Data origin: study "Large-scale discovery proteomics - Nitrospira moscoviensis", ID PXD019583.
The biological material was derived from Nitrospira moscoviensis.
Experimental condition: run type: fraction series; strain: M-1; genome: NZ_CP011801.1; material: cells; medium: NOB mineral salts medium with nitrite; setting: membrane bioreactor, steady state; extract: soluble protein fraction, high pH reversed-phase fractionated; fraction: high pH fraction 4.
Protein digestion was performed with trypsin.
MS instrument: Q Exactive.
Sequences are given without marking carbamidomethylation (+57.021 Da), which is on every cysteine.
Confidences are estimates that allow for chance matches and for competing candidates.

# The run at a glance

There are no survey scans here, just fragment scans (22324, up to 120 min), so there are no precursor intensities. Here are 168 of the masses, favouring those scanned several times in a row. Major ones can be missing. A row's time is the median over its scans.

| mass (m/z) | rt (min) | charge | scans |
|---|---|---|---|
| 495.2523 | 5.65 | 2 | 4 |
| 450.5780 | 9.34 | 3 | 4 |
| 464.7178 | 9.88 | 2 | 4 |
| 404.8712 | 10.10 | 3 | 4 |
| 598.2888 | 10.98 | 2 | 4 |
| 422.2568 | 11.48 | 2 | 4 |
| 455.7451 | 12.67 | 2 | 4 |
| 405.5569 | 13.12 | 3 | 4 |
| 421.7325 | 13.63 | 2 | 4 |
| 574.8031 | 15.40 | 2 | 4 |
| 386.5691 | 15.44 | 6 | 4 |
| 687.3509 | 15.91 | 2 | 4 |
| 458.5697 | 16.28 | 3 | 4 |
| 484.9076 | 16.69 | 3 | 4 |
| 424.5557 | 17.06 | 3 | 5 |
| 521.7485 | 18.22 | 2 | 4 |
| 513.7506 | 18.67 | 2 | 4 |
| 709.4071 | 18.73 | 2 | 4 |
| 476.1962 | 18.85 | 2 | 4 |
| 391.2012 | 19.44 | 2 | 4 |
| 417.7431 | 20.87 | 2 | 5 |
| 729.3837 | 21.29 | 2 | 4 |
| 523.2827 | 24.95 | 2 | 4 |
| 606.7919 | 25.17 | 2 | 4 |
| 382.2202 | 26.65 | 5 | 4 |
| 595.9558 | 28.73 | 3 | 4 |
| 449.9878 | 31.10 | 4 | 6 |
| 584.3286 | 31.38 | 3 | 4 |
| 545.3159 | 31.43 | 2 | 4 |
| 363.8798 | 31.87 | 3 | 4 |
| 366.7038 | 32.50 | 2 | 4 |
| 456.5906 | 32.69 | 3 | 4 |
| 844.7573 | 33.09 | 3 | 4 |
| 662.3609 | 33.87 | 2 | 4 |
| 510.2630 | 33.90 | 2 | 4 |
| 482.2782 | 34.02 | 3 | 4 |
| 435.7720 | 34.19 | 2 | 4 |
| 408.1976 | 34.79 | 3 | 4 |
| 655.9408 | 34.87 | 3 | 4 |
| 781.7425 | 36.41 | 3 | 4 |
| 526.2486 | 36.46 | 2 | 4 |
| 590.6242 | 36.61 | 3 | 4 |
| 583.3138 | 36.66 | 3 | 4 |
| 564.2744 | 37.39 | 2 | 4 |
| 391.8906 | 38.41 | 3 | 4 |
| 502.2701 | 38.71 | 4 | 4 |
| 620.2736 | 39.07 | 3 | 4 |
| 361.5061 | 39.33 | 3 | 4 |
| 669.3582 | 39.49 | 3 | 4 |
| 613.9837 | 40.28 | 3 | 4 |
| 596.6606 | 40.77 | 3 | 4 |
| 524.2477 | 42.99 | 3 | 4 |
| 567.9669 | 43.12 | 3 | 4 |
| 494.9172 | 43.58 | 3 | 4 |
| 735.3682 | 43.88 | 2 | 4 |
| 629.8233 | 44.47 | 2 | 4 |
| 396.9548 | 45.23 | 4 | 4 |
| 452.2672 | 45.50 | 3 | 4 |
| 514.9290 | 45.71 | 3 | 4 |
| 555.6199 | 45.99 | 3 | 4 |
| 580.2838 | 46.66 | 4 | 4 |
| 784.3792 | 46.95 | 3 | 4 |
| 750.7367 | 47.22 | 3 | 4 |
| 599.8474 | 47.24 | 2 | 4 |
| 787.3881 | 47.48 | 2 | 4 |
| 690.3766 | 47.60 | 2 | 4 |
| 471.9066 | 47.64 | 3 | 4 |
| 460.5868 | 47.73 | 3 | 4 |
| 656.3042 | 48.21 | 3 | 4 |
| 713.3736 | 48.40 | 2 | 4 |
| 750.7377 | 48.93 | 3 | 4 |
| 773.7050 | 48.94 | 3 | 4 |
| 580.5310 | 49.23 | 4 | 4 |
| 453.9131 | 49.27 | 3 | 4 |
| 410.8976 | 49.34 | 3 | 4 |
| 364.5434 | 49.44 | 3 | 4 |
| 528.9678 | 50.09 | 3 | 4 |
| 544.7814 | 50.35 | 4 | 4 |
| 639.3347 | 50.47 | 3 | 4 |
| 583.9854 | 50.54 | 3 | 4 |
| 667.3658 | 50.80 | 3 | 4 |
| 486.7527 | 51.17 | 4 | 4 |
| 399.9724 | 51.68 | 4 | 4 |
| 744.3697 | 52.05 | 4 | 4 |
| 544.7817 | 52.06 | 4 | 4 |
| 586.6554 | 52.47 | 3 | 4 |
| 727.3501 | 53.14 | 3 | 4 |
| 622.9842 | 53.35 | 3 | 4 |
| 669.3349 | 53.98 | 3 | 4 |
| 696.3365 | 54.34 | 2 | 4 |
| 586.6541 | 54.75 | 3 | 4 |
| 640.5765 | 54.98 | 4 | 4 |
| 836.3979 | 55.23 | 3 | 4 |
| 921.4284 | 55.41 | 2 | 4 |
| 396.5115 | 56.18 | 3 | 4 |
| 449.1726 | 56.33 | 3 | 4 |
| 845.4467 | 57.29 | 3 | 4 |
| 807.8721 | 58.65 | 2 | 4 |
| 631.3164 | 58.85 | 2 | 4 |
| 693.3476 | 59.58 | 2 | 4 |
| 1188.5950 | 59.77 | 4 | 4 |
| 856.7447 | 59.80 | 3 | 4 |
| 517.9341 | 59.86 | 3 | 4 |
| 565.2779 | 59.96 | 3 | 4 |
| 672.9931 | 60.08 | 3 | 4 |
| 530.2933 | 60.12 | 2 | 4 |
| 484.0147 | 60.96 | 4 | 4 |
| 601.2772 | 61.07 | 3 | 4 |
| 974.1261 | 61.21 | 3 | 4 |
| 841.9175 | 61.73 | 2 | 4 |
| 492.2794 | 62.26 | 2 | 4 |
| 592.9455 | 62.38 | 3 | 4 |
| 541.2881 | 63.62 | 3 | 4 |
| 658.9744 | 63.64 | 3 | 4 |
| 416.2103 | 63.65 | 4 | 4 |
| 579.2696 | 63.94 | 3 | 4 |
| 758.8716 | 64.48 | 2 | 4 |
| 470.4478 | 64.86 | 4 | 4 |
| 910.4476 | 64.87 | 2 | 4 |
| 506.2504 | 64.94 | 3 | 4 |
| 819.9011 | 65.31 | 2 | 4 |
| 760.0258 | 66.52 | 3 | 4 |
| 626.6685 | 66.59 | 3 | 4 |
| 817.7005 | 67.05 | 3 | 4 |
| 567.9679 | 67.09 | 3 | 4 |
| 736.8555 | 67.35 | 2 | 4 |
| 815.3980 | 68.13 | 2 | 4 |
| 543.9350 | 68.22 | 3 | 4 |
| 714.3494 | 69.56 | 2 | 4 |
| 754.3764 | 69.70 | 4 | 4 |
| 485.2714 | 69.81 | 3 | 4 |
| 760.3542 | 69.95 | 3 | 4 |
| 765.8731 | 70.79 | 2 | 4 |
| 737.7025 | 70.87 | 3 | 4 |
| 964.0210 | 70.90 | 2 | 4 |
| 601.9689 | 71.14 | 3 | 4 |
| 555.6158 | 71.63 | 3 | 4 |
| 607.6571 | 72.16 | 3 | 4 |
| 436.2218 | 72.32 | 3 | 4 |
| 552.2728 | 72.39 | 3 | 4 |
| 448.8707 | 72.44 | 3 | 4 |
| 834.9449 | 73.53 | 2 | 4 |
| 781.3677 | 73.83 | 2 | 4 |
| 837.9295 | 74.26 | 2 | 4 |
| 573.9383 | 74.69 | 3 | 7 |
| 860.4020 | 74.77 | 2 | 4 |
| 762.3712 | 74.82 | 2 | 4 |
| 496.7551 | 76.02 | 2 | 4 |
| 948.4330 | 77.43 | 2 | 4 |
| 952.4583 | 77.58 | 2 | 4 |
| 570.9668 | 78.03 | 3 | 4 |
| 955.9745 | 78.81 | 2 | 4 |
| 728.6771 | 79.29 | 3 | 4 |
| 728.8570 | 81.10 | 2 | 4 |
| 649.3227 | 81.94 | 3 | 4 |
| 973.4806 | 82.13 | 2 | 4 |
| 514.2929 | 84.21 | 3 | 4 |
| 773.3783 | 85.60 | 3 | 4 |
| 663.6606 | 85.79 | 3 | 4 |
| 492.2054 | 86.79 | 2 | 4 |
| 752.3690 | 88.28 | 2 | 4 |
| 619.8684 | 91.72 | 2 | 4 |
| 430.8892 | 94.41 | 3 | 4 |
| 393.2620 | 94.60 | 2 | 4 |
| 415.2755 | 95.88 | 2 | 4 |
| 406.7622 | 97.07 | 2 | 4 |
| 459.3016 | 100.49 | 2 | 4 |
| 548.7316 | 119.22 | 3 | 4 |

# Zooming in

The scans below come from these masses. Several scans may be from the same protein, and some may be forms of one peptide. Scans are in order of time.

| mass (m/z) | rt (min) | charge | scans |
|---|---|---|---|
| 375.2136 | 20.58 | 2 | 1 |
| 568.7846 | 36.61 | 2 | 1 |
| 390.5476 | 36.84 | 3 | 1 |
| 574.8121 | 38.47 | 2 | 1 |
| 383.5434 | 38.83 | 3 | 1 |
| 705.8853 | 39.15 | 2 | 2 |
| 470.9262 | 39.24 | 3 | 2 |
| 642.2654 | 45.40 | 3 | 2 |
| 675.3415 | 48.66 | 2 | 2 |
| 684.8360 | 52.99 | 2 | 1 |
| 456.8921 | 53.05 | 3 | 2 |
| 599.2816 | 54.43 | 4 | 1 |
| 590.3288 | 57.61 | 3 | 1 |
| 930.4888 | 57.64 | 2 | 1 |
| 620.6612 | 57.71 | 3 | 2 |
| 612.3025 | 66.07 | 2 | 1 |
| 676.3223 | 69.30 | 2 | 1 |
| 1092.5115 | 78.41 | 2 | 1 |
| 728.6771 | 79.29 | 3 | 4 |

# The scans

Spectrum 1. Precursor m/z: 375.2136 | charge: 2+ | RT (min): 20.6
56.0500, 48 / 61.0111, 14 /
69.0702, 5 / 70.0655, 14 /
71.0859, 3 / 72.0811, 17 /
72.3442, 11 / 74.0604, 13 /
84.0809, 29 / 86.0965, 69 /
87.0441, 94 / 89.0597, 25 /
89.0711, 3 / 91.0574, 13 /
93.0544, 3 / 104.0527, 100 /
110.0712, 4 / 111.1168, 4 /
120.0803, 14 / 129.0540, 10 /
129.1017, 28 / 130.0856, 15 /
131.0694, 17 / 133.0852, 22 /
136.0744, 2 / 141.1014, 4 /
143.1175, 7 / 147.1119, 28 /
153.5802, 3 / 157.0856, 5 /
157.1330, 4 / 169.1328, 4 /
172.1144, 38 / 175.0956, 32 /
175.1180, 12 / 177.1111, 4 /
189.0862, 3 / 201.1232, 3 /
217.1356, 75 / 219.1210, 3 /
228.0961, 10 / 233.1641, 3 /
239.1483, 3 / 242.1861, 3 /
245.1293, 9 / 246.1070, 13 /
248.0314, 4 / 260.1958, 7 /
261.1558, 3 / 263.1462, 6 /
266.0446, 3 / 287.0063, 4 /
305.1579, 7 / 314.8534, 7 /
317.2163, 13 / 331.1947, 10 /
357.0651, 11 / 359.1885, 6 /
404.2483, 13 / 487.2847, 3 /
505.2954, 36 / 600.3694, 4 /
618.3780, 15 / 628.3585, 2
Ranked matches:
1. MLTSGLK	0.99
From: Type 2 DNA topoisomerase 6 subunit A (top6A, A0A0K2GCU4)
Peak assignments: 74.0604 imm(T), 84.0809 imm(K-NH3), 86.0965 imm(L/I), 104.0527 imm(M), 129.1017 y(1)-H2O, 130.0856 y(1)-NH3, 147.1119 y(1), 217.1356 a(2), 228.0961 TSG-H2O internal, 242.1861 y(2)-H2O, 245.1293 b(2), 246.1070 TSG internal, 260.1958 y(2), 317.2163 y(3), 359.1885 LTSG internal, 404.2483 y(4), 487.2847 y(5)-H2O, 505.2954 y(5), 600.3694 y(6)-H2O, 618.3780 y(6)

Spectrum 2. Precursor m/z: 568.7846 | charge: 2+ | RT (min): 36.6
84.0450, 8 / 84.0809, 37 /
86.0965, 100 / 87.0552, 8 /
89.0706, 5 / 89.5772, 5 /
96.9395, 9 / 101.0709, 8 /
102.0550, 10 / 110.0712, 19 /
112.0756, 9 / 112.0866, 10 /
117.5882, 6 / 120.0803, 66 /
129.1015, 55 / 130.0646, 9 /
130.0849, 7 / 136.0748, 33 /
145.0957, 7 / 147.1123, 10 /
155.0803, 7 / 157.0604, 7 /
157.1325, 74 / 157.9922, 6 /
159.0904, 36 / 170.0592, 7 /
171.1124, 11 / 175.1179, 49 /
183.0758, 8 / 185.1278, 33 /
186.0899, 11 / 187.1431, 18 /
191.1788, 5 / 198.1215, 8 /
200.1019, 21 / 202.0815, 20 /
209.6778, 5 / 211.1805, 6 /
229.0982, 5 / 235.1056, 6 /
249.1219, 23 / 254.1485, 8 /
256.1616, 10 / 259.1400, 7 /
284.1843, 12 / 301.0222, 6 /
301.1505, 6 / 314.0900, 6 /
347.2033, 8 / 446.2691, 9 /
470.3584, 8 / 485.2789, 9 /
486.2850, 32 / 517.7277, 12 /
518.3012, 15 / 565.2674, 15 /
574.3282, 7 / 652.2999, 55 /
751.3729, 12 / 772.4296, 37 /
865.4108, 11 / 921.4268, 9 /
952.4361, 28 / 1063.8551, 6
Ranked matches:
1. ALSNVSFNER	0.99
From: Type 2 DNA topoisomerase 6 subunit A (top6A, A0A0K2GCU4)
Peak assignments: 84.0450 imm(E-H2O), 86.0965 imm(L/I), 87.0552 imm(N), 102.0550 imm(E), 112.0866 imm(R-NH3), 120.0803 imm(F), 157.1325 a(2), 175.1179 y(1), 185.1278 b(2), 202.0815 SN internal, 235.1056 SF internal, 254.1485 b(3)-H2O, 301.1505 SNV internal, 485.2789 b(5), 565.2674 y(4), 652.2999 y(5), 751.3729 y(6), 865.4108 y(7), 952.4361 y(8)

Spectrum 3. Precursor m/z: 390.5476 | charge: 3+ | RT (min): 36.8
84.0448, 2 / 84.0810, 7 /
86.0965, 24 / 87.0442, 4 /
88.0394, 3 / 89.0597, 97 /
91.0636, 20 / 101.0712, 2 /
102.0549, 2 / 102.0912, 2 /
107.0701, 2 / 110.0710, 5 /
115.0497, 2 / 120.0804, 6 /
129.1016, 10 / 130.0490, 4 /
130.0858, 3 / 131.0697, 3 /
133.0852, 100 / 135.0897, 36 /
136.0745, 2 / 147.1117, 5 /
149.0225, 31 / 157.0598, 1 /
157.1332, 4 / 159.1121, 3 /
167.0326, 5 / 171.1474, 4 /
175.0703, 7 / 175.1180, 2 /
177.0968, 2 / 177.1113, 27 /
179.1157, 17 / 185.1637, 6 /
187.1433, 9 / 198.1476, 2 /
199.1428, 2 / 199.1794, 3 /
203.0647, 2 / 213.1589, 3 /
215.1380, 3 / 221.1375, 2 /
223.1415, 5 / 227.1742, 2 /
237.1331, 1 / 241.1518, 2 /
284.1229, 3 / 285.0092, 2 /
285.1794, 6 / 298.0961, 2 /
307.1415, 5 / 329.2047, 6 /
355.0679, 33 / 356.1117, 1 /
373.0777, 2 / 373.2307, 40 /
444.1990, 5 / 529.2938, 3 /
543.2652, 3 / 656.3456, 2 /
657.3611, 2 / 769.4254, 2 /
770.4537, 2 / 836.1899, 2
Ranked matches:
1. DSVVLLVHCK	0.90
From: Formyltetrahydrofolate deformylase (purU, A0A0K2G6V3)
Peak assignments: 84.0810 imm(K-NH3), 86.0965 imm(L/I), 88.0394 a(1), 110.0710 imm(H), 129.1016 y(1)-H2O, 130.0858 y(1)-NH3, 147.1117 y(1), 175.0703 a(2), 203.0647 b(2), 284.1229 b(3)-H2O, 307.1415 y(2), 444.1990 y(3), 543.2652 y(4), 656.3456 y(5)

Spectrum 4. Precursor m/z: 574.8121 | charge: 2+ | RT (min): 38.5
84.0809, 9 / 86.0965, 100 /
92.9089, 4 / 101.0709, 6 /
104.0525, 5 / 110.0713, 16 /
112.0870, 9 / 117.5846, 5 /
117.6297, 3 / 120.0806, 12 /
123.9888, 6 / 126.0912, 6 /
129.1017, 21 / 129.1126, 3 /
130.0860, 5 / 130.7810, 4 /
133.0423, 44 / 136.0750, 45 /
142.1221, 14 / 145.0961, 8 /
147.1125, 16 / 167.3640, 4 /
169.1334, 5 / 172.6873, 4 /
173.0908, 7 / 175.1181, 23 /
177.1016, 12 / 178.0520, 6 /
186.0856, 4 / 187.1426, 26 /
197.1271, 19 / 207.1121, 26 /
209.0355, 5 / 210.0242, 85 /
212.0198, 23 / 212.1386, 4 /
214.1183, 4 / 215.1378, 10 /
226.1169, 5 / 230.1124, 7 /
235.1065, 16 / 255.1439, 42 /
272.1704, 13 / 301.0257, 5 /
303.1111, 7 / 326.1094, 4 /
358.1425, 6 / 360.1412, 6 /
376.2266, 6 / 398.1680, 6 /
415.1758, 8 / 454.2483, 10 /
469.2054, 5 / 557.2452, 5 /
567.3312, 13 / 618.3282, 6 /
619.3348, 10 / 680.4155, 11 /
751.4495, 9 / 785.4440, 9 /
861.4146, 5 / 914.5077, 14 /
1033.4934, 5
Ranked matches:
1. AYYAILHAAR	0.99
From: HEPN domain-containing protein (NITMOv2_0577, A0A0K2G7T1)
Peak assignments: 86.0965 imm(L/I), 110.0713 imm(H), 112.0870 imm(R-NH3), 129.1126 imm(R), 136.0750 imm(Y), 175.1181 y(1), 207.1121 a(2), 235.1065 b(2), 376.2266 y(7)++, 398.1680 b(3), 454.2483 y(4), 469.2054 b(4), 567.3312 y(5), 680.4155 y(6), 751.4495 y(7), 914.5077 y(8)

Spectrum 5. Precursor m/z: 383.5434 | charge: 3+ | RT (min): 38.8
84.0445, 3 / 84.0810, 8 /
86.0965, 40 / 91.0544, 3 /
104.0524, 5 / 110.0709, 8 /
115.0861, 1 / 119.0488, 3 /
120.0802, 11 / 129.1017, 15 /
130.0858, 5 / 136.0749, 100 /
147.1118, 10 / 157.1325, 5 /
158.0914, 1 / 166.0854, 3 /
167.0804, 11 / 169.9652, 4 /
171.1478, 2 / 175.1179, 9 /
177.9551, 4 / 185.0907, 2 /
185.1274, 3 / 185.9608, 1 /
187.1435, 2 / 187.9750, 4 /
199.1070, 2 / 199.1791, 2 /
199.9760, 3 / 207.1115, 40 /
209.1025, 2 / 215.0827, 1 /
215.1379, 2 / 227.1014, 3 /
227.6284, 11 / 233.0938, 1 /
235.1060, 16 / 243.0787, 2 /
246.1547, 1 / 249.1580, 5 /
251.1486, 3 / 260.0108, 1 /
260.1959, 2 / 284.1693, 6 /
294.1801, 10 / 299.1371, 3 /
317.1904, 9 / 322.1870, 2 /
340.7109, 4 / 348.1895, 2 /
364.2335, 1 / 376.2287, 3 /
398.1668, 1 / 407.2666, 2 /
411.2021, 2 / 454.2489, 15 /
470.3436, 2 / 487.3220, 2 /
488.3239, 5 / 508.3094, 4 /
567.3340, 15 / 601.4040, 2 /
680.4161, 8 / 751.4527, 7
Same neutral mass as scan 4, in a different charge state and at about the same time. Shared peaks include scan 4's b(2), b(3), y(1), y(4), y(5), y(6), y(7) and y(7)++.
Ranked matches:
1. AYYAILHAAR	0.99
From: HEPN domain-containing protein (NITMOv2_0577, A0A0K2G7T1)
Peak assignments: 86.0965 imm(L/I), 110.0709 imm(H), 136.0749 imm(Y), 157.1325 AI-CO internal, 158.0914 y(1)-NH3, 175.1179 y(1), 185.1274 AI internal, 207.1115 a(2), 209.1025 HA internal, 227.6284 y(4)++, 235.1060 b(2), 246.1547 y(2), 251.1486 LH internal, 284.1693 y(5)++, 317.1904 y(3), 322.1870 LHA internal, 340.7109 y(6)++, 348.1895 YAI internal, 364.2335 ILH internal, 376.2287 y(7)++, 398.1668 b(3), 454.2489 y(4), 567.3340 y(5), 680.4161 y(6), 751.4527 y(7)

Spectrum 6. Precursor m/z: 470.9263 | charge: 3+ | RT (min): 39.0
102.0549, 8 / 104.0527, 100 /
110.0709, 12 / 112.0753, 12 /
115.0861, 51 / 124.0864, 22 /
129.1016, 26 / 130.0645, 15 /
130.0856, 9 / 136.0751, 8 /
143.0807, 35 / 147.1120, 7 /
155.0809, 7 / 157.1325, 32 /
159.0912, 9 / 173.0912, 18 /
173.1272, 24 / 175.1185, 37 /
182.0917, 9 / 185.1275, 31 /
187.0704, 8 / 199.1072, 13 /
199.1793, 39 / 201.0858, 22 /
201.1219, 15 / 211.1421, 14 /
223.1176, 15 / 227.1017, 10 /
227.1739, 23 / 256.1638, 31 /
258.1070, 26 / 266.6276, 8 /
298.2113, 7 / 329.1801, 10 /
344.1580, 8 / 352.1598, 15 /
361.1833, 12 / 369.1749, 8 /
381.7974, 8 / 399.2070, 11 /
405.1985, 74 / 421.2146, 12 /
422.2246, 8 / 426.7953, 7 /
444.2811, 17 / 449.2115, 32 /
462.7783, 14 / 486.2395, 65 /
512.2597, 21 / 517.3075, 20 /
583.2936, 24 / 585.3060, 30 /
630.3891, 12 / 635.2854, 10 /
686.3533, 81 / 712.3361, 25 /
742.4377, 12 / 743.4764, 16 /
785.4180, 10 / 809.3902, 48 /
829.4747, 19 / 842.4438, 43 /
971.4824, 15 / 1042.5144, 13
Ranked matches:
1. AALLAEGVTVSSHR	0.99
From: HEPN domain-containing protein (NITMOv2_0577, A0A0K2G7T1)
Peak assignments: 102.0549 imm(E), 110.0709 imm(H), 115.0861 a(2), 143.0807 b(2), 175.1185 y(1), 256.1638 b(3), 258.1070 AEG internal, 298.2113 ALL internal, 399.2070 y(3), 486.2395 y(4), 585.3060 y(5), 686.3533 y(6), 785.4180 y(7), 842.4438 y(8), 971.4824 y(9), 1042.5144 y(10)

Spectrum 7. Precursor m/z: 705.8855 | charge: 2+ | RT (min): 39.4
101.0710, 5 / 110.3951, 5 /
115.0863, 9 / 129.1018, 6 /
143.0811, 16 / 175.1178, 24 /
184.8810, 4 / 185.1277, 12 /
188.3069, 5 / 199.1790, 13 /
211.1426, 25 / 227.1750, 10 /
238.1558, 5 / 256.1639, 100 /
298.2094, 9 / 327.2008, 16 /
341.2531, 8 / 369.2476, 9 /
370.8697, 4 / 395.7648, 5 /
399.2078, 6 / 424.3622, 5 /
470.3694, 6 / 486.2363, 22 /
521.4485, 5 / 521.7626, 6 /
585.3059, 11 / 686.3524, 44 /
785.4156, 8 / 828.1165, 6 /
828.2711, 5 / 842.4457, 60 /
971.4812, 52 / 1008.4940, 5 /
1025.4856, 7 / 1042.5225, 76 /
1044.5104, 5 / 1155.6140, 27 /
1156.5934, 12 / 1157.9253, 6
Same neutral mass as scan 6, in a different charge state and at about the same time. Recurring here: that scan's y(3), y(4), y(5), y(6), y(7), y(8), y(9) and y(10).
Ranked matches:
1. AALLAEGVTVSSHR	0.99
From: HEPN domain-containing protein (NITMOv2_0577, A0A0K2G7T1)
Peak assignments: 115.0863 a(2), 143.0811 b(2), 175.1178 y(1), 185.1277 AL internal, 199.1790 LL-CO internal, 227.1750 LL internal, 238.1558 b(3)-H2O, 256.1639 b(3), 298.2094 ALL internal, 341.2531 a(4), 369.2476 b(4), 399.2078 y(3), 486.2363 y(4), 521.7626 y(10)++, 585.3059 y(5), 686.3524 y(6), 785.4156 y(7), 842.4457 y(8), 971.4812 y(9), 1025.4856 y(10)-NH3, 1042.5225 y(10), 1155.6140 y(11)

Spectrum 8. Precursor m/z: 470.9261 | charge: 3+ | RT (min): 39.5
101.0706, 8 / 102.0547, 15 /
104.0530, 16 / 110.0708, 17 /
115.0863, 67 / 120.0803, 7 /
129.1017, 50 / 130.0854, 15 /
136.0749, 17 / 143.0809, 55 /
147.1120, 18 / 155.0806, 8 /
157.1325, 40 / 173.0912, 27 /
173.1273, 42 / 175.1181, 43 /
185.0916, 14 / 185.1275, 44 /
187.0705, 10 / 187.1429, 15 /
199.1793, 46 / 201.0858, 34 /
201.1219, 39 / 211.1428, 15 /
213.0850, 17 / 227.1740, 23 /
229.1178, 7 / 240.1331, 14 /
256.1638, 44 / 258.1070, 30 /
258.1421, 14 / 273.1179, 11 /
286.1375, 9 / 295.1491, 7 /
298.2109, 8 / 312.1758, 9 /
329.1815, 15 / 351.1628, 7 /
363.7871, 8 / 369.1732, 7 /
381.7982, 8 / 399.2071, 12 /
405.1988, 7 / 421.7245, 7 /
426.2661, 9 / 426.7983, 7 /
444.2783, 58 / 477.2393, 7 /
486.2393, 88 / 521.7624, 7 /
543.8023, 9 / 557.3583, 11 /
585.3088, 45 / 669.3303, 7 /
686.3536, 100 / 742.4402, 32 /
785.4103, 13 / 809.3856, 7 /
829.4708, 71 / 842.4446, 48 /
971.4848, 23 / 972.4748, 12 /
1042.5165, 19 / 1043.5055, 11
Same neutral mass as scan 7, in a different charge state and at about the same time. Recurring here: scan 7's y(3), y(4), y(5), y(6), y(8), y(9), y(10) and y(10)++.
Ranked matches:
1. AALLAEGVTVSSHR	0.99
From: HEPN domain-containing protein (NITMOv2_0577, A0A0K2G7T1)
Peak assignments: 102.0547 imm(E), 110.0708 imm(H), 115.0863 a(2), 143.0809 b(2), 175.1181 y(1), 256.1638 b(3), 258.1070 AEG internal, 286.1375 EGV internal, 295.1491 y(2)-NH3, 298.2109 ALL internal, 312.1758 y(2), 399.2071 y(3), 421.7245 y(8)++, 477.2393 y(9)-H2O++, 486.2393 y(4), 521.7624 y(10)++, 585.3088 y(5), 669.3303 y(6)-NH3, 686.3536 y(6), 842.4446 y(8), 971.4848 y(9), 1042.5165 y(10)
Probable second peptide in the scan: ISGQLPSLK [z=2] - 147.1120 y(1), 201.1219 b(2), 258.1421 b(3), 444.2783 y(4), 557.3583 y(5), 742.4402 y(7), 829.4708 y(8)

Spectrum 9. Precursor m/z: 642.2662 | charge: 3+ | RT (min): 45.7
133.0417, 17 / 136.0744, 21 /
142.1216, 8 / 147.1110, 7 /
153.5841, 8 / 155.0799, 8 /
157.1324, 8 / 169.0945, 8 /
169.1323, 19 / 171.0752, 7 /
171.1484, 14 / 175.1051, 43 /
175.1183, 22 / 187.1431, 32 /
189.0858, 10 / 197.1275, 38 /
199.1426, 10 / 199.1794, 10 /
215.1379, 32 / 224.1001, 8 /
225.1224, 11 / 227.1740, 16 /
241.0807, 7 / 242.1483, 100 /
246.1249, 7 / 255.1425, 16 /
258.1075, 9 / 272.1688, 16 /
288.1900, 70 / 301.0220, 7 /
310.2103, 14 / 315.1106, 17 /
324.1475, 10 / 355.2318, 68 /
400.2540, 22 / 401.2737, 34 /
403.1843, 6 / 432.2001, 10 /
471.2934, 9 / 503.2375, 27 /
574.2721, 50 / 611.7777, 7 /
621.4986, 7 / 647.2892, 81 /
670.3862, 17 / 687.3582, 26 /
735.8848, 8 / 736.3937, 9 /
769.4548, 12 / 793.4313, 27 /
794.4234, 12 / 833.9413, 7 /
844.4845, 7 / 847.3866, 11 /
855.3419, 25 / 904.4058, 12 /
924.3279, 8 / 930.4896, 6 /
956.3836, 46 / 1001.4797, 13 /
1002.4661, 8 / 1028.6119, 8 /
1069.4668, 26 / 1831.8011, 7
Ranked matches: not identified
Seems to contain ions of: STVDLVAQAPVGK [z=2] - 147.1110 y(1), 189.0858 b(2), 400.2540 y(4), 403.1843 b(4), 471.2934 y(5), 670.3862 y(7), 769.4548 y(8)

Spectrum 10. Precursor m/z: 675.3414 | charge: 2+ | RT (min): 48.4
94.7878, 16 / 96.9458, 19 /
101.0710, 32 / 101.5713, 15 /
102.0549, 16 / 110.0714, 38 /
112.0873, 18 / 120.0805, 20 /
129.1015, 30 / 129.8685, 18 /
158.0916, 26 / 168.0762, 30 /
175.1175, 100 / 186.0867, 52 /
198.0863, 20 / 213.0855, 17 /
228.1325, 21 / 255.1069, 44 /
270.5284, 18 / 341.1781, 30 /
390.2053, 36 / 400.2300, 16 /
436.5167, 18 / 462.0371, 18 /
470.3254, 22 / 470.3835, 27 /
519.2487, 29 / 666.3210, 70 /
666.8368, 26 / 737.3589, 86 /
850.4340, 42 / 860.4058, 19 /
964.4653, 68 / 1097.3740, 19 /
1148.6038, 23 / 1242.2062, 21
Ranked matches:
1. QGSINLAFESQR	0.99
From: Type 2 DNA topoisomerase 6 subunit A (top6A, A0A0K2GCU4)
Peak assignments: 101.0710 a(1), 102.0549 imm(E), 112.0873 imm(R-NH3), 120.0805 imm(F), 158.0916 a(2), 168.0762 b(2)-H2O, 175.1175 y(1), 186.0867 b(2), 228.1325 IN internal, 255.1069 b(3)-H2O, 390.2053 y(3), 519.2487 y(4), 666.3210 y(5), 666.8368 precursor-NH3++, 737.3589 y(6), 850.4340 y(7), 964.4653 y(8)

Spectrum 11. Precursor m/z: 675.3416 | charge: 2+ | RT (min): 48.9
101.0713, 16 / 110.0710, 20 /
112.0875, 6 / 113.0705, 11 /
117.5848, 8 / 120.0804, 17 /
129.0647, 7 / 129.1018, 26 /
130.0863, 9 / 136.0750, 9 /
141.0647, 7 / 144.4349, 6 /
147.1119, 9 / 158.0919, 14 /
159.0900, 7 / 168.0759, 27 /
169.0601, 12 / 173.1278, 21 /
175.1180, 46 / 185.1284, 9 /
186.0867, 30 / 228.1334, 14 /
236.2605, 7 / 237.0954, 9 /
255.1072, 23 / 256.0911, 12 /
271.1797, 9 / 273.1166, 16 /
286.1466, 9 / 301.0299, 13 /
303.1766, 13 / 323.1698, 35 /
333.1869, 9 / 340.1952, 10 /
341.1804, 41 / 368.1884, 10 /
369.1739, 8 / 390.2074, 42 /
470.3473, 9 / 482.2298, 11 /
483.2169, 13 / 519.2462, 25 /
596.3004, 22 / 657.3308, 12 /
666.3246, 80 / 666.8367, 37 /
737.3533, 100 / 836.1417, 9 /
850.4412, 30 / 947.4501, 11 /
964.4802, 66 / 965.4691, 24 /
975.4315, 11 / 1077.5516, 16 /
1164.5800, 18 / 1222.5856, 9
The same precursor as scan 10 and at about the same time. The peaks in common include that scan's b(2), y(1), y(3), y(4), y(5), y(6), y(7) and y(8).
Ranked matches:
1. QGSINLAFESQR	0.99
From: Type 2 DNA topoisomerase 6 subunit A (top6A, A0A0K2GCU4)
Peak assignments: 101.0713 a(1), 112.0875 imm(R-NH3), 120.0804 imm(F), 158.0919 a(2), 168.0759 b(2)-H2O, 169.0601 b(2)-NH3, 175.1180 y(1), 185.1284 LA internal, 186.0867 b(2), 228.1334 IN internal, 255.1072 b(3)-H2O, 256.0911 b(3)-NH3, 273.1166 b(3), 286.1466 y(2)-NH3, 303.1766 y(2), 368.1884 b(4)-H2O, 369.1739 b(4)-NH3, 390.2074 y(3), 482.2298 b(5)-H2O, 483.2169 b(5)-NH3, 519.2462 y(4), 596.3004 b(6)-NH3, 666.3246 y(5), 666.8367 precursor-NH3++, 737.3533 y(6), 850.4412 y(7), 947.4501 y(8)-NH3, 964.4802 y(8), 1077.5516 y(9), 1164.5800 y(10)

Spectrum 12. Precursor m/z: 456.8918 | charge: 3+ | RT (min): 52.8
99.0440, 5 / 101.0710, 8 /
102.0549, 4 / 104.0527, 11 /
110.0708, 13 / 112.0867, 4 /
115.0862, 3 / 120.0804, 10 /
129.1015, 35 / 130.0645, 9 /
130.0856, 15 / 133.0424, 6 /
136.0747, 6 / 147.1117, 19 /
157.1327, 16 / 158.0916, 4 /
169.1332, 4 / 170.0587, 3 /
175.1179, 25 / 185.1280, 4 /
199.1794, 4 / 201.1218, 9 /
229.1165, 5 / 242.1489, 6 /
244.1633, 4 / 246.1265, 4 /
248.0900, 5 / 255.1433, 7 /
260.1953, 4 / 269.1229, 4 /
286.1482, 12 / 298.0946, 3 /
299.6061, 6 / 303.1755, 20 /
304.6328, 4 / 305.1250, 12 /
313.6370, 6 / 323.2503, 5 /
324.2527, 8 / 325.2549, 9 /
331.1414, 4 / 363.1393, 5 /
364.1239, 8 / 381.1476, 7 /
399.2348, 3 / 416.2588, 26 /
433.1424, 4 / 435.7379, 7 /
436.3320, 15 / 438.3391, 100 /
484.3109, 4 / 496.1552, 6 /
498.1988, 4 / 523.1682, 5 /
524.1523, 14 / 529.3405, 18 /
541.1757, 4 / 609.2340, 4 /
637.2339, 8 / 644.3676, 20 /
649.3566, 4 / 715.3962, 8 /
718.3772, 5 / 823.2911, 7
Ranked matches:
1. QDHCLADLLQR	0.99
From: Formyltetrahydrofolate deformylase (purU, A0A0K2G6V3)
Peak assignments: 101.0710 a(1), 110.0708 imm(H), 112.0867 imm(R-NH3), 133.0424 imm(C(cam)), 158.0916 y(1)-NH3, 175.1179 y(1), 286.1482 y(2)-NH3, 303.1755 y(2), 363.1393 b(3)-H2O, 364.1239 b(3)-NH3, 381.1476 b(3), 399.2348 y(3)-NH3, 416.2588 y(3), 523.1682 b(4)-H2O, 524.1523 b(4)-NH3, 529.3405 y(4), 541.1757 b(4), 637.2339 b(5)-NH3, 644.3676 y(5), 715.3962 y(6), 823.2911 b(7)-NH3

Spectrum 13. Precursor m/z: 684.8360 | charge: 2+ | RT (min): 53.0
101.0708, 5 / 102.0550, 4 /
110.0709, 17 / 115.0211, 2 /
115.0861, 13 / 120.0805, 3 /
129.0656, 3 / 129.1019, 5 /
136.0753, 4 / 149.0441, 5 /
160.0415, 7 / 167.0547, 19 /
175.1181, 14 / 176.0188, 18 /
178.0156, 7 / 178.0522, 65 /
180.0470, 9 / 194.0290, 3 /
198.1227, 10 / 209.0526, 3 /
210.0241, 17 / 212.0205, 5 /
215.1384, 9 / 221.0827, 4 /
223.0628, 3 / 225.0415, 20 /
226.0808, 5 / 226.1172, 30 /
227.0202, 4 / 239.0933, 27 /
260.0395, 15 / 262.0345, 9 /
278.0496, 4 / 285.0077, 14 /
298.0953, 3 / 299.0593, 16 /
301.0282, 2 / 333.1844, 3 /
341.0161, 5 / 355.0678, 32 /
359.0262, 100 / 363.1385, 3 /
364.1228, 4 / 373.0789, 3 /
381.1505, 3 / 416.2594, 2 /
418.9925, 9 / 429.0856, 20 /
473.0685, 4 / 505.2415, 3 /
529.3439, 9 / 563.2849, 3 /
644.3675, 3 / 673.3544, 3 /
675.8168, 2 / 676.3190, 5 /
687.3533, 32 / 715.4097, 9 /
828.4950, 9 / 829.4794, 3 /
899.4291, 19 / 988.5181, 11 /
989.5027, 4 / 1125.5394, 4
The same neutral mass as scan 12, in a different charge state and at about the same time. Shared peaks include scan 12's b(3), y(1), y(3), y(4), y(5) and y(6).
Ranked matches:
1. QDHCLADLLQR	0.90
From: Formyltetrahydrofolate deformylase (purU, A0A0K2G6V3)
Peak assignments: 101.0708 a(1), 110.0709 imm(H), 175.1181 y(1), 226.0808 b(2)-H2O, 363.1385 b(3)-H2O, 364.1228 b(3)-NH3, 381.1505 b(3), 416.2594 y(3), 529.3439 y(4), 644.3675 y(5), 676.3190 precursor-NH3++, 715.4097 y(6), 828.4950 y(7), 988.5181 y(8)

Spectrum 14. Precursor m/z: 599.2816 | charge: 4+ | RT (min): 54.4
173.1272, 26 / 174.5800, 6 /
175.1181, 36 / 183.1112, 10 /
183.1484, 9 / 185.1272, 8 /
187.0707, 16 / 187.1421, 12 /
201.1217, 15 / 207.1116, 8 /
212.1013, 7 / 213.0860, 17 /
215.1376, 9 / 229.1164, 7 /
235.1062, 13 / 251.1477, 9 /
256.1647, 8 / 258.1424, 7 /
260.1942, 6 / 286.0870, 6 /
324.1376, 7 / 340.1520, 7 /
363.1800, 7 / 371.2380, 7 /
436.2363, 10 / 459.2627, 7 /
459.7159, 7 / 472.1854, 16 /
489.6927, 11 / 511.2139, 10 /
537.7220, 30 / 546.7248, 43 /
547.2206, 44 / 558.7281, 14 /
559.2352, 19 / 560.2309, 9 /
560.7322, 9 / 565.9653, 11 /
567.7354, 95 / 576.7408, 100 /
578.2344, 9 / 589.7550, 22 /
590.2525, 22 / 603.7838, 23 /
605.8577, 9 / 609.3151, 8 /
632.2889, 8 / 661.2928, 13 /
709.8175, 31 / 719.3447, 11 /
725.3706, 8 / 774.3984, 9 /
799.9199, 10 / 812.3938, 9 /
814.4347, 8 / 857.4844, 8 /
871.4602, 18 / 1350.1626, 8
Ranked matches:
1. TGVSLLGMTDPDAADHSHEANVR with an M+1 precursor	0.90
From: Citrate synthase (prpC, A0A0K2G6L4)
Peak assignments: 175.1181 y(1), 258.1424 b(3), 363.1800 y(6)++, 459.2627 y(4), 603.7838 y(11)++, 661.2928 y(12)++, 709.8175 y(13)++, 725.3706 y(6), 812.3938 y(7)

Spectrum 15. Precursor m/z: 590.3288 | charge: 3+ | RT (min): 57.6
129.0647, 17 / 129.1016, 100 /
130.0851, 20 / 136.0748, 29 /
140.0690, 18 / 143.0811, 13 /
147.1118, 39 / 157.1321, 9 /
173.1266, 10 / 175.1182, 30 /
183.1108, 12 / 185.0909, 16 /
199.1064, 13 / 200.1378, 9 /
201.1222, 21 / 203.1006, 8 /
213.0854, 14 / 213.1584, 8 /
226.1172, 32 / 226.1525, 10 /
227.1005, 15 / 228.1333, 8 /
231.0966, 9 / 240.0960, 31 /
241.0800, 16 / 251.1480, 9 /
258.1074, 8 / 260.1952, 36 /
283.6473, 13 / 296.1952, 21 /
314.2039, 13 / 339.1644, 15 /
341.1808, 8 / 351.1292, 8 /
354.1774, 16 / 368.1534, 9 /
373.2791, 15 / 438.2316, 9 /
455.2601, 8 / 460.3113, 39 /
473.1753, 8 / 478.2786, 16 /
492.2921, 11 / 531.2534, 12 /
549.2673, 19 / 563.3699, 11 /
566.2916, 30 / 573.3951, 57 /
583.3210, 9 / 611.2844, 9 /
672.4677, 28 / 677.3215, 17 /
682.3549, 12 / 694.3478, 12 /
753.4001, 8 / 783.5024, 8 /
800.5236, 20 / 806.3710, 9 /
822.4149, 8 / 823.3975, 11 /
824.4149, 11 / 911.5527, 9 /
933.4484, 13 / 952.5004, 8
Ranked matches:
1. ETKPQQEQQVLSLLK	0.99
From: Formyltetrahydrofolate deformylase (purU, A0A0K2G6V3)
Peak assignments: 129.1016 y(1)-H2O, 130.0851 y(1)-NH3, 147.1118 y(1), 203.1006 a(2), 213.0854 b(2)-H2O, 231.0966 b(2), 260.1952 y(2), 283.6473 b(5)-H2O++, 296.1952 LSL-H2O internal, 314.2039 LSL internal, 341.1808 b(3)-H2O, 354.1774 PQQ internal, 373.2791 y(3), 438.2316 b(4)-H2O, 455.2601 TKPQ internal, 460.3113 y(4), 549.2673 b(9)++, 566.2916 b(5)-H2O, 573.3951 y(5), 672.4677 y(6), 694.3478 b(6)-H2O, 783.5024 y(7)-NH3, 800.5236 y(7), 823.3975 b(7)-H2O, 911.5527 y(8)-NH3

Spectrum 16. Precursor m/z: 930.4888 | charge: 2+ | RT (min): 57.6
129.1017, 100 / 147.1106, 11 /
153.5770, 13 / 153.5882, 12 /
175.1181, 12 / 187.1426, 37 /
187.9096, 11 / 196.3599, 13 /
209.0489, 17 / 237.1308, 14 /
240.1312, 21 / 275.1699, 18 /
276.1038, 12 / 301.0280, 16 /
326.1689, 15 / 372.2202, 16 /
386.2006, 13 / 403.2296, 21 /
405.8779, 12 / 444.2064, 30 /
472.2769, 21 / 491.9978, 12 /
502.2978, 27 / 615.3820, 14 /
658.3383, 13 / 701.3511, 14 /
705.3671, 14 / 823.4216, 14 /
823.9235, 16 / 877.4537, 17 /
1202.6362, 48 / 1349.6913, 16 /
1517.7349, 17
Ranked matches:
1. TLKEGEPVEFDIVQGAK	0.99
From: DNA-binding transcriptional repressor (cspE, A0A0K2GBE9)
Peak assignments: 129.1017 y(1)-H2O, 147.1106 y(1), 187.1426 a(2), 275.1699 y(3), 326.1689 EPV internal, 386.2006 y(4)-NH3, 403.2296 y(4), 444.2064 KEGE internal, 472.2769 b(4), 502.2978 y(5), 615.3820 y(6), 658.3383 b(6), 701.3511 PVEFDI internal, 823.4216 y(15)++, 823.9235 y(15)++ 13C, 1202.6362 y(11), 1517.7349 y(14)

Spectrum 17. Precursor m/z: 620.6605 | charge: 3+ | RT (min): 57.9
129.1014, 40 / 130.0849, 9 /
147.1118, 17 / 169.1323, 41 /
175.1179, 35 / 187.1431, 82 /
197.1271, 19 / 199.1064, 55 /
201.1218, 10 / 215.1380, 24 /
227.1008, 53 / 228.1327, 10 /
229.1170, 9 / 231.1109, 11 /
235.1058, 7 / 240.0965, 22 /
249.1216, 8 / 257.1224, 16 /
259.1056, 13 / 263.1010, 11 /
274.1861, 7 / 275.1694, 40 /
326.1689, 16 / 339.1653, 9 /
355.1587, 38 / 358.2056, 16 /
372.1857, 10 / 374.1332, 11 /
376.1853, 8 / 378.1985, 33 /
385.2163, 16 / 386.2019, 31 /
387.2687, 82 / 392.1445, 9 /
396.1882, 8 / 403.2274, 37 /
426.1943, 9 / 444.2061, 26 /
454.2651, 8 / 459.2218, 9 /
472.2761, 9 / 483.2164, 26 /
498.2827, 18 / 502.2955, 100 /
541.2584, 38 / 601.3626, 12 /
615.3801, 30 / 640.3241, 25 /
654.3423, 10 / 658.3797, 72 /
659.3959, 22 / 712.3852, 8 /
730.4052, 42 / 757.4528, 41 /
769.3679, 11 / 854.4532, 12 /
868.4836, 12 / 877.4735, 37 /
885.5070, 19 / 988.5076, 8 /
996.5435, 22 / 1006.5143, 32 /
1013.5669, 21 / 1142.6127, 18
Same neutral mass as scan 16, at another charge and at about the same time. Shared peaks include that scan's b(4), y(1), y(3), y(4), y(5) and y(6).
Ranked matches:
1. TLKEGEPVEFDIVQGAK	0.99
From: DNA-binding transcriptional repressor (cspE, A0A0K2GBE9)
Peak assignments: 129.1014 y(1)-H2O, 130.0849 y(1)-NH3, 147.1118 y(1), 187.1431 a(2), 197.1271 b(2)-H2O, 201.1218 y(2)-NH3, 215.1380 b(2), 257.1224 QGA internal, 275.1694 y(3), 326.1689 EPV internal, 374.1332 EFD-H2O internal, 376.1853 VEF internal, 378.1985 b(7)++, 385.2163 y(4)-H2O, 386.2019 y(4)-NH3, 392.1445 EFD internal, 403.2274 y(4), 444.2061 KEGE internal, 454.2651 b(4)-H2O, 472.2761 b(4), 502.2955 y(5), 615.3801 y(6), 640.3241 b(6)-H2O, 730.4052 y(7), 854.4532 b(8), 877.4735 y(8), 988.5076 y(9)-H2O, 1006.5143 y(9)

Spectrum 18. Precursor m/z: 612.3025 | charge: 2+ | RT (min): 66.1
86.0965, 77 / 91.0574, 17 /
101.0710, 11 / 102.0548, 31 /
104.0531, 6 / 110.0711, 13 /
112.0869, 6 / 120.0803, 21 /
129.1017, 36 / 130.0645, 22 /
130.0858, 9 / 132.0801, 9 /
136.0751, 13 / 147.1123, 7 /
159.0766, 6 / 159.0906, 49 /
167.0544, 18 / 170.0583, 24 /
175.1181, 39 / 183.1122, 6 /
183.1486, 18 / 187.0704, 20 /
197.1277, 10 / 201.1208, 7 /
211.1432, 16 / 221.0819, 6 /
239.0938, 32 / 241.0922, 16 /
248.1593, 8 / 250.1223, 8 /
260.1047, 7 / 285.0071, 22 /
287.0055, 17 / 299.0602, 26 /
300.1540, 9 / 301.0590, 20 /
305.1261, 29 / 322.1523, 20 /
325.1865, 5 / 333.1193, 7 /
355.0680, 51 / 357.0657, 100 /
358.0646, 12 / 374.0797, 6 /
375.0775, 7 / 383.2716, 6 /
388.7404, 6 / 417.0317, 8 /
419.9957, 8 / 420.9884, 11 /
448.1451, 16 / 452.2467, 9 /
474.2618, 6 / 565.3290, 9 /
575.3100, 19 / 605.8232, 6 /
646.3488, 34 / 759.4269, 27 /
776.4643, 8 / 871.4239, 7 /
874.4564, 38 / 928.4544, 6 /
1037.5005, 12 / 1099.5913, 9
Ranked matches:
1. WYDIATAVER	0.99
From: Citrate synthase (prpC, A0A0K2G6L4)
Peak assignments: 86.0965 imm(L/I), 102.0548 imm(E), 112.0869 imm(R-NH3), 136.0751 imm(Y), 159.0906 imm(W), 175.1181 y(1), 300.1540 DIA internal, 322.1523 a(2), 474.2618 y(4), 575.3100 y(5), 646.3488 y(6), 759.4269 y(7), 874.4564 y(8), 1037.5005 y(9)

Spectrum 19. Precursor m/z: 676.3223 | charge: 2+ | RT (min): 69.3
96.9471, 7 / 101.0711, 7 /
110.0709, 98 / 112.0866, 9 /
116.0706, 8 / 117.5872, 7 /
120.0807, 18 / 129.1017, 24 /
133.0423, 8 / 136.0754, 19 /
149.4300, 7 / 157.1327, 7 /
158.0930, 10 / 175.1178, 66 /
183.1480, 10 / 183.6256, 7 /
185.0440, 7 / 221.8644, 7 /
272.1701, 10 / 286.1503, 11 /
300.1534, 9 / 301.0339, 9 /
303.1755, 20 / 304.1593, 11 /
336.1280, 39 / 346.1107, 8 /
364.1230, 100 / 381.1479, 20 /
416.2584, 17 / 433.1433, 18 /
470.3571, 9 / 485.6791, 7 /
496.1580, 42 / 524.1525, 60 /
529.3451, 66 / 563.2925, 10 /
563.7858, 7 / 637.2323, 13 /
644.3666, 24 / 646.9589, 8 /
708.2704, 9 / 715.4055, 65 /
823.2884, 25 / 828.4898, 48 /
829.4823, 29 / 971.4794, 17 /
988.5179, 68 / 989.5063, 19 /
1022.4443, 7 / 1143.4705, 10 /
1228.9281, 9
Against scan 12, this peptide measures about 17.02 Da lighter. Shared peaks include that scan's y(1), y(2), y(3), y(4), y(5) and y(6). Shifted by that mass: that scan's b(3) to 364.1230, b(4) to 524.1525.
Ranked matches:
1. (-17.03)-QDHCLADLLQR	0.99
From: Formyltetrahydrofolate deformylase (purU, A0A0K2G6V3)
Peak assignments: 101.0711 imm(Q), 110.0709 imm(H), 112.0866 imm(R-NH3), 133.0423 imm(C(cam)), 158.0930 y(1)-NH3, 175.1178 y(1), 286.1503 y(2)-NH3, 300.1534 LAD internal, 303.1755 y(2), 336.1280 a(3), 346.1107 b(3)-H2O, 364.1230 b(3), 416.2584 y(3), 496.1580 a(4), 524.1525 b(4), 529.3451 y(4), 563.2925 y(9)++, 637.2323 b(5), 644.3666 y(5), 708.2704 b(6), 715.4055 y(6), 828.4898 y(7), 988.5179 y(8)

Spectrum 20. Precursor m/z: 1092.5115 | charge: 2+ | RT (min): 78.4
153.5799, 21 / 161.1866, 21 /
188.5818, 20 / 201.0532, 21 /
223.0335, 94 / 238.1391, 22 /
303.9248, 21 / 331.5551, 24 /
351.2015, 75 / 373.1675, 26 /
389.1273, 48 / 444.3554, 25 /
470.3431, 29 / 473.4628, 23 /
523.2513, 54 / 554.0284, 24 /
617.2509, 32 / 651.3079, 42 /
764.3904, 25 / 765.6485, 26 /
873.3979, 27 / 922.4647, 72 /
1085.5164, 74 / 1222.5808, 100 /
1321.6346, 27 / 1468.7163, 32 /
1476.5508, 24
Ranked matches:
1. LDSGEDVFVHYSALQGDGFK	0.99
From: DNA-binding transcriptional repressor (cspE, A0A0K2GBE9)
Peak assignments: 351.2015 y(3), 373.1675 b(4), 389.1273 DSGE internal, 523.2513 y(5), 617.2509 b(6), 651.3079 y(6), 764.3904 y(7), 922.4647 y(9), 1085.5164 y(10), 1222.5808 y(11), 1321.6346 y(12), 1468.7163 y(13)

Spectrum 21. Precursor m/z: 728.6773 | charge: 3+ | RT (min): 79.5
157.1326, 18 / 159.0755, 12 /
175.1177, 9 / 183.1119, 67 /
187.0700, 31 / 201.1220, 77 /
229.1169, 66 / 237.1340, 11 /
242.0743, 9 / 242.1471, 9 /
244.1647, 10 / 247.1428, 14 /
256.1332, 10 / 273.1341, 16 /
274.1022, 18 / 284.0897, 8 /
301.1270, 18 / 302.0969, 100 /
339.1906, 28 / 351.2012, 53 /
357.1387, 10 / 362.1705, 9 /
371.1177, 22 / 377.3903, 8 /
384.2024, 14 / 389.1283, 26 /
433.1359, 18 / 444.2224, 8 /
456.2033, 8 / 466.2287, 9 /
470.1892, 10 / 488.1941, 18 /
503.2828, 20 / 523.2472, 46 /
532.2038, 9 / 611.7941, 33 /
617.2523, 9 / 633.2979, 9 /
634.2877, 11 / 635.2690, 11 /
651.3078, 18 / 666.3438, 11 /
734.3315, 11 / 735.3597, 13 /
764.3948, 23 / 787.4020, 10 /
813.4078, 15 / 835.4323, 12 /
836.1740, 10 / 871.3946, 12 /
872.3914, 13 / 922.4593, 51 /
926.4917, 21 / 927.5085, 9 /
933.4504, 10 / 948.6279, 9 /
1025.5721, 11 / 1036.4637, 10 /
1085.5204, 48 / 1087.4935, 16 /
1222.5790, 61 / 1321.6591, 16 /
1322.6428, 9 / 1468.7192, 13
Same neutral mass as scan 20, at another charge. The peaks in common include that scan's y(5), y(6), y(7), y(9), y(10), y(11), y(12) and y(13).
Ranked matches:
1. LDSGEDVFVHYSALQGDGFK	0.99
From: DNA-binding transcriptional repressor (cspE, A0A0K2GBE9)
Peak assignments: 159.0755 SA internal, 187.0700 GE internal, 201.1220 a(2), 229.1169 b(2), 237.1340 VH internal, 242.1471 LQ internal, 247.1428 VF internal, 273.1341 HY-CO internal, 274.1022 SGE internal, 301.1270 HY internal, 302.0969 GED internal, 351.2012 y(3), 362.1705 DVF internal, 384.2024 FVH internal, 389.1283 DSGE internal, 466.2287 y(4), 523.2472 y(5), 611.7941 y(11)++, 633.2979 y(6)-H2O, 634.2877 y(6)-NH3, 651.3078 y(6), 764.3948 y(7), 835.4323 y(8), 922.4593 y(9), 1085.5204 y(10), 1222.5790 y(11), 1321.6591 y(12), 1468.7192 y(13)

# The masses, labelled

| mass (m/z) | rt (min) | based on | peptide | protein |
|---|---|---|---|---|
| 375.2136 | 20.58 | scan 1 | MLTSGLK | top6A |
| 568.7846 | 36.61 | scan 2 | ALSNVSFNER | top6A |
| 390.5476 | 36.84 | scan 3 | DSVVLLVHCK | purU |
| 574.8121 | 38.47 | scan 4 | AYYAILHAAR | HEPN domain-containing protein (A0A0K2G7T1) |
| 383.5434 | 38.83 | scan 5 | AYYAILHAAR | HEPN domain-containing protein (A0A0K2G7T1) |
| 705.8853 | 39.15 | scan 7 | AALLAEGVTVSSHR | HEPN domain-containing protein (A0A0K2G7T1) |
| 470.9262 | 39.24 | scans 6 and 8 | AALLAEGVTVSSHR | HEPN domain-containing protein (A0A0K2G7T1) |
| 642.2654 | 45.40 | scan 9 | not assigned | - |
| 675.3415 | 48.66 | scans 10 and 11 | QGSINLAFESQR | top6A |
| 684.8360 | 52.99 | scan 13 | QDHCLADLLQR | purU |
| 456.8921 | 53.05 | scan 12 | QDHCLADLLQR | purU |
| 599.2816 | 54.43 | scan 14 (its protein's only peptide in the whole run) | TGVSLLGMTDPDAADHSHEANVR with an M+1 precursor | prpC (rests on one peptide) |
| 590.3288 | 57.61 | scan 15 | ETKPQQEQQVLSLLK | purU |
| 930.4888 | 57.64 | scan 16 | TLKEGEPVEFDIVQGAK | cspE |
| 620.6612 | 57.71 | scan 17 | TLKEGEPVEFDIVQGAK | cspE |
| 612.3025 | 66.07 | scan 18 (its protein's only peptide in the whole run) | WYDIATAVER | prpC (rests on one peptide) |
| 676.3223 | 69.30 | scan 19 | (-17.03)-QDHCLADLLQR | purU |
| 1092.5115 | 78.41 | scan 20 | LDSGEDVFVHYSALQGDGFK | cspE |
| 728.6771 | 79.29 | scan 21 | LDSGEDVFVHYSALQGDGFK | cspE |

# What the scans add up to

- Scans 1, 2, 10 and 11: 3 peptides of Type 2 DNA topoisomerase 6 subunit A (top6A, A0A0K2GCU4). These scans cover residues 40-49, 262-273 and 331-337 of its 367 residues.
- Scans 3, 12, 13, 15 and 19: 3 peptides of Formyltetrahydrofolate deformylase (purU, A0A0K2G6V3). These scans cover residues 8-17, 102-112 and 151-165 of its 289 residues.
- Scans 4, 5, 6, 7 and 8: 2 peptides of HEPN domain-containing protein (NITMOv2_0577, A0A0K2G7T1). These scans cover residues 40-63 of its 130 residues.
- Scans 14 and 18: 2 peptides of Citrate synthase (prpC, A0A0K2G6L4). These scans cover residues 113-135 and 306-315 of its 392 residues.
- Scans 16, 17, 20 and 21: 2 peptides of DNA-binding transcriptional repressor (cspE, A0A0K2GBE9). These scans cover residues 21-57 of its 72 residues.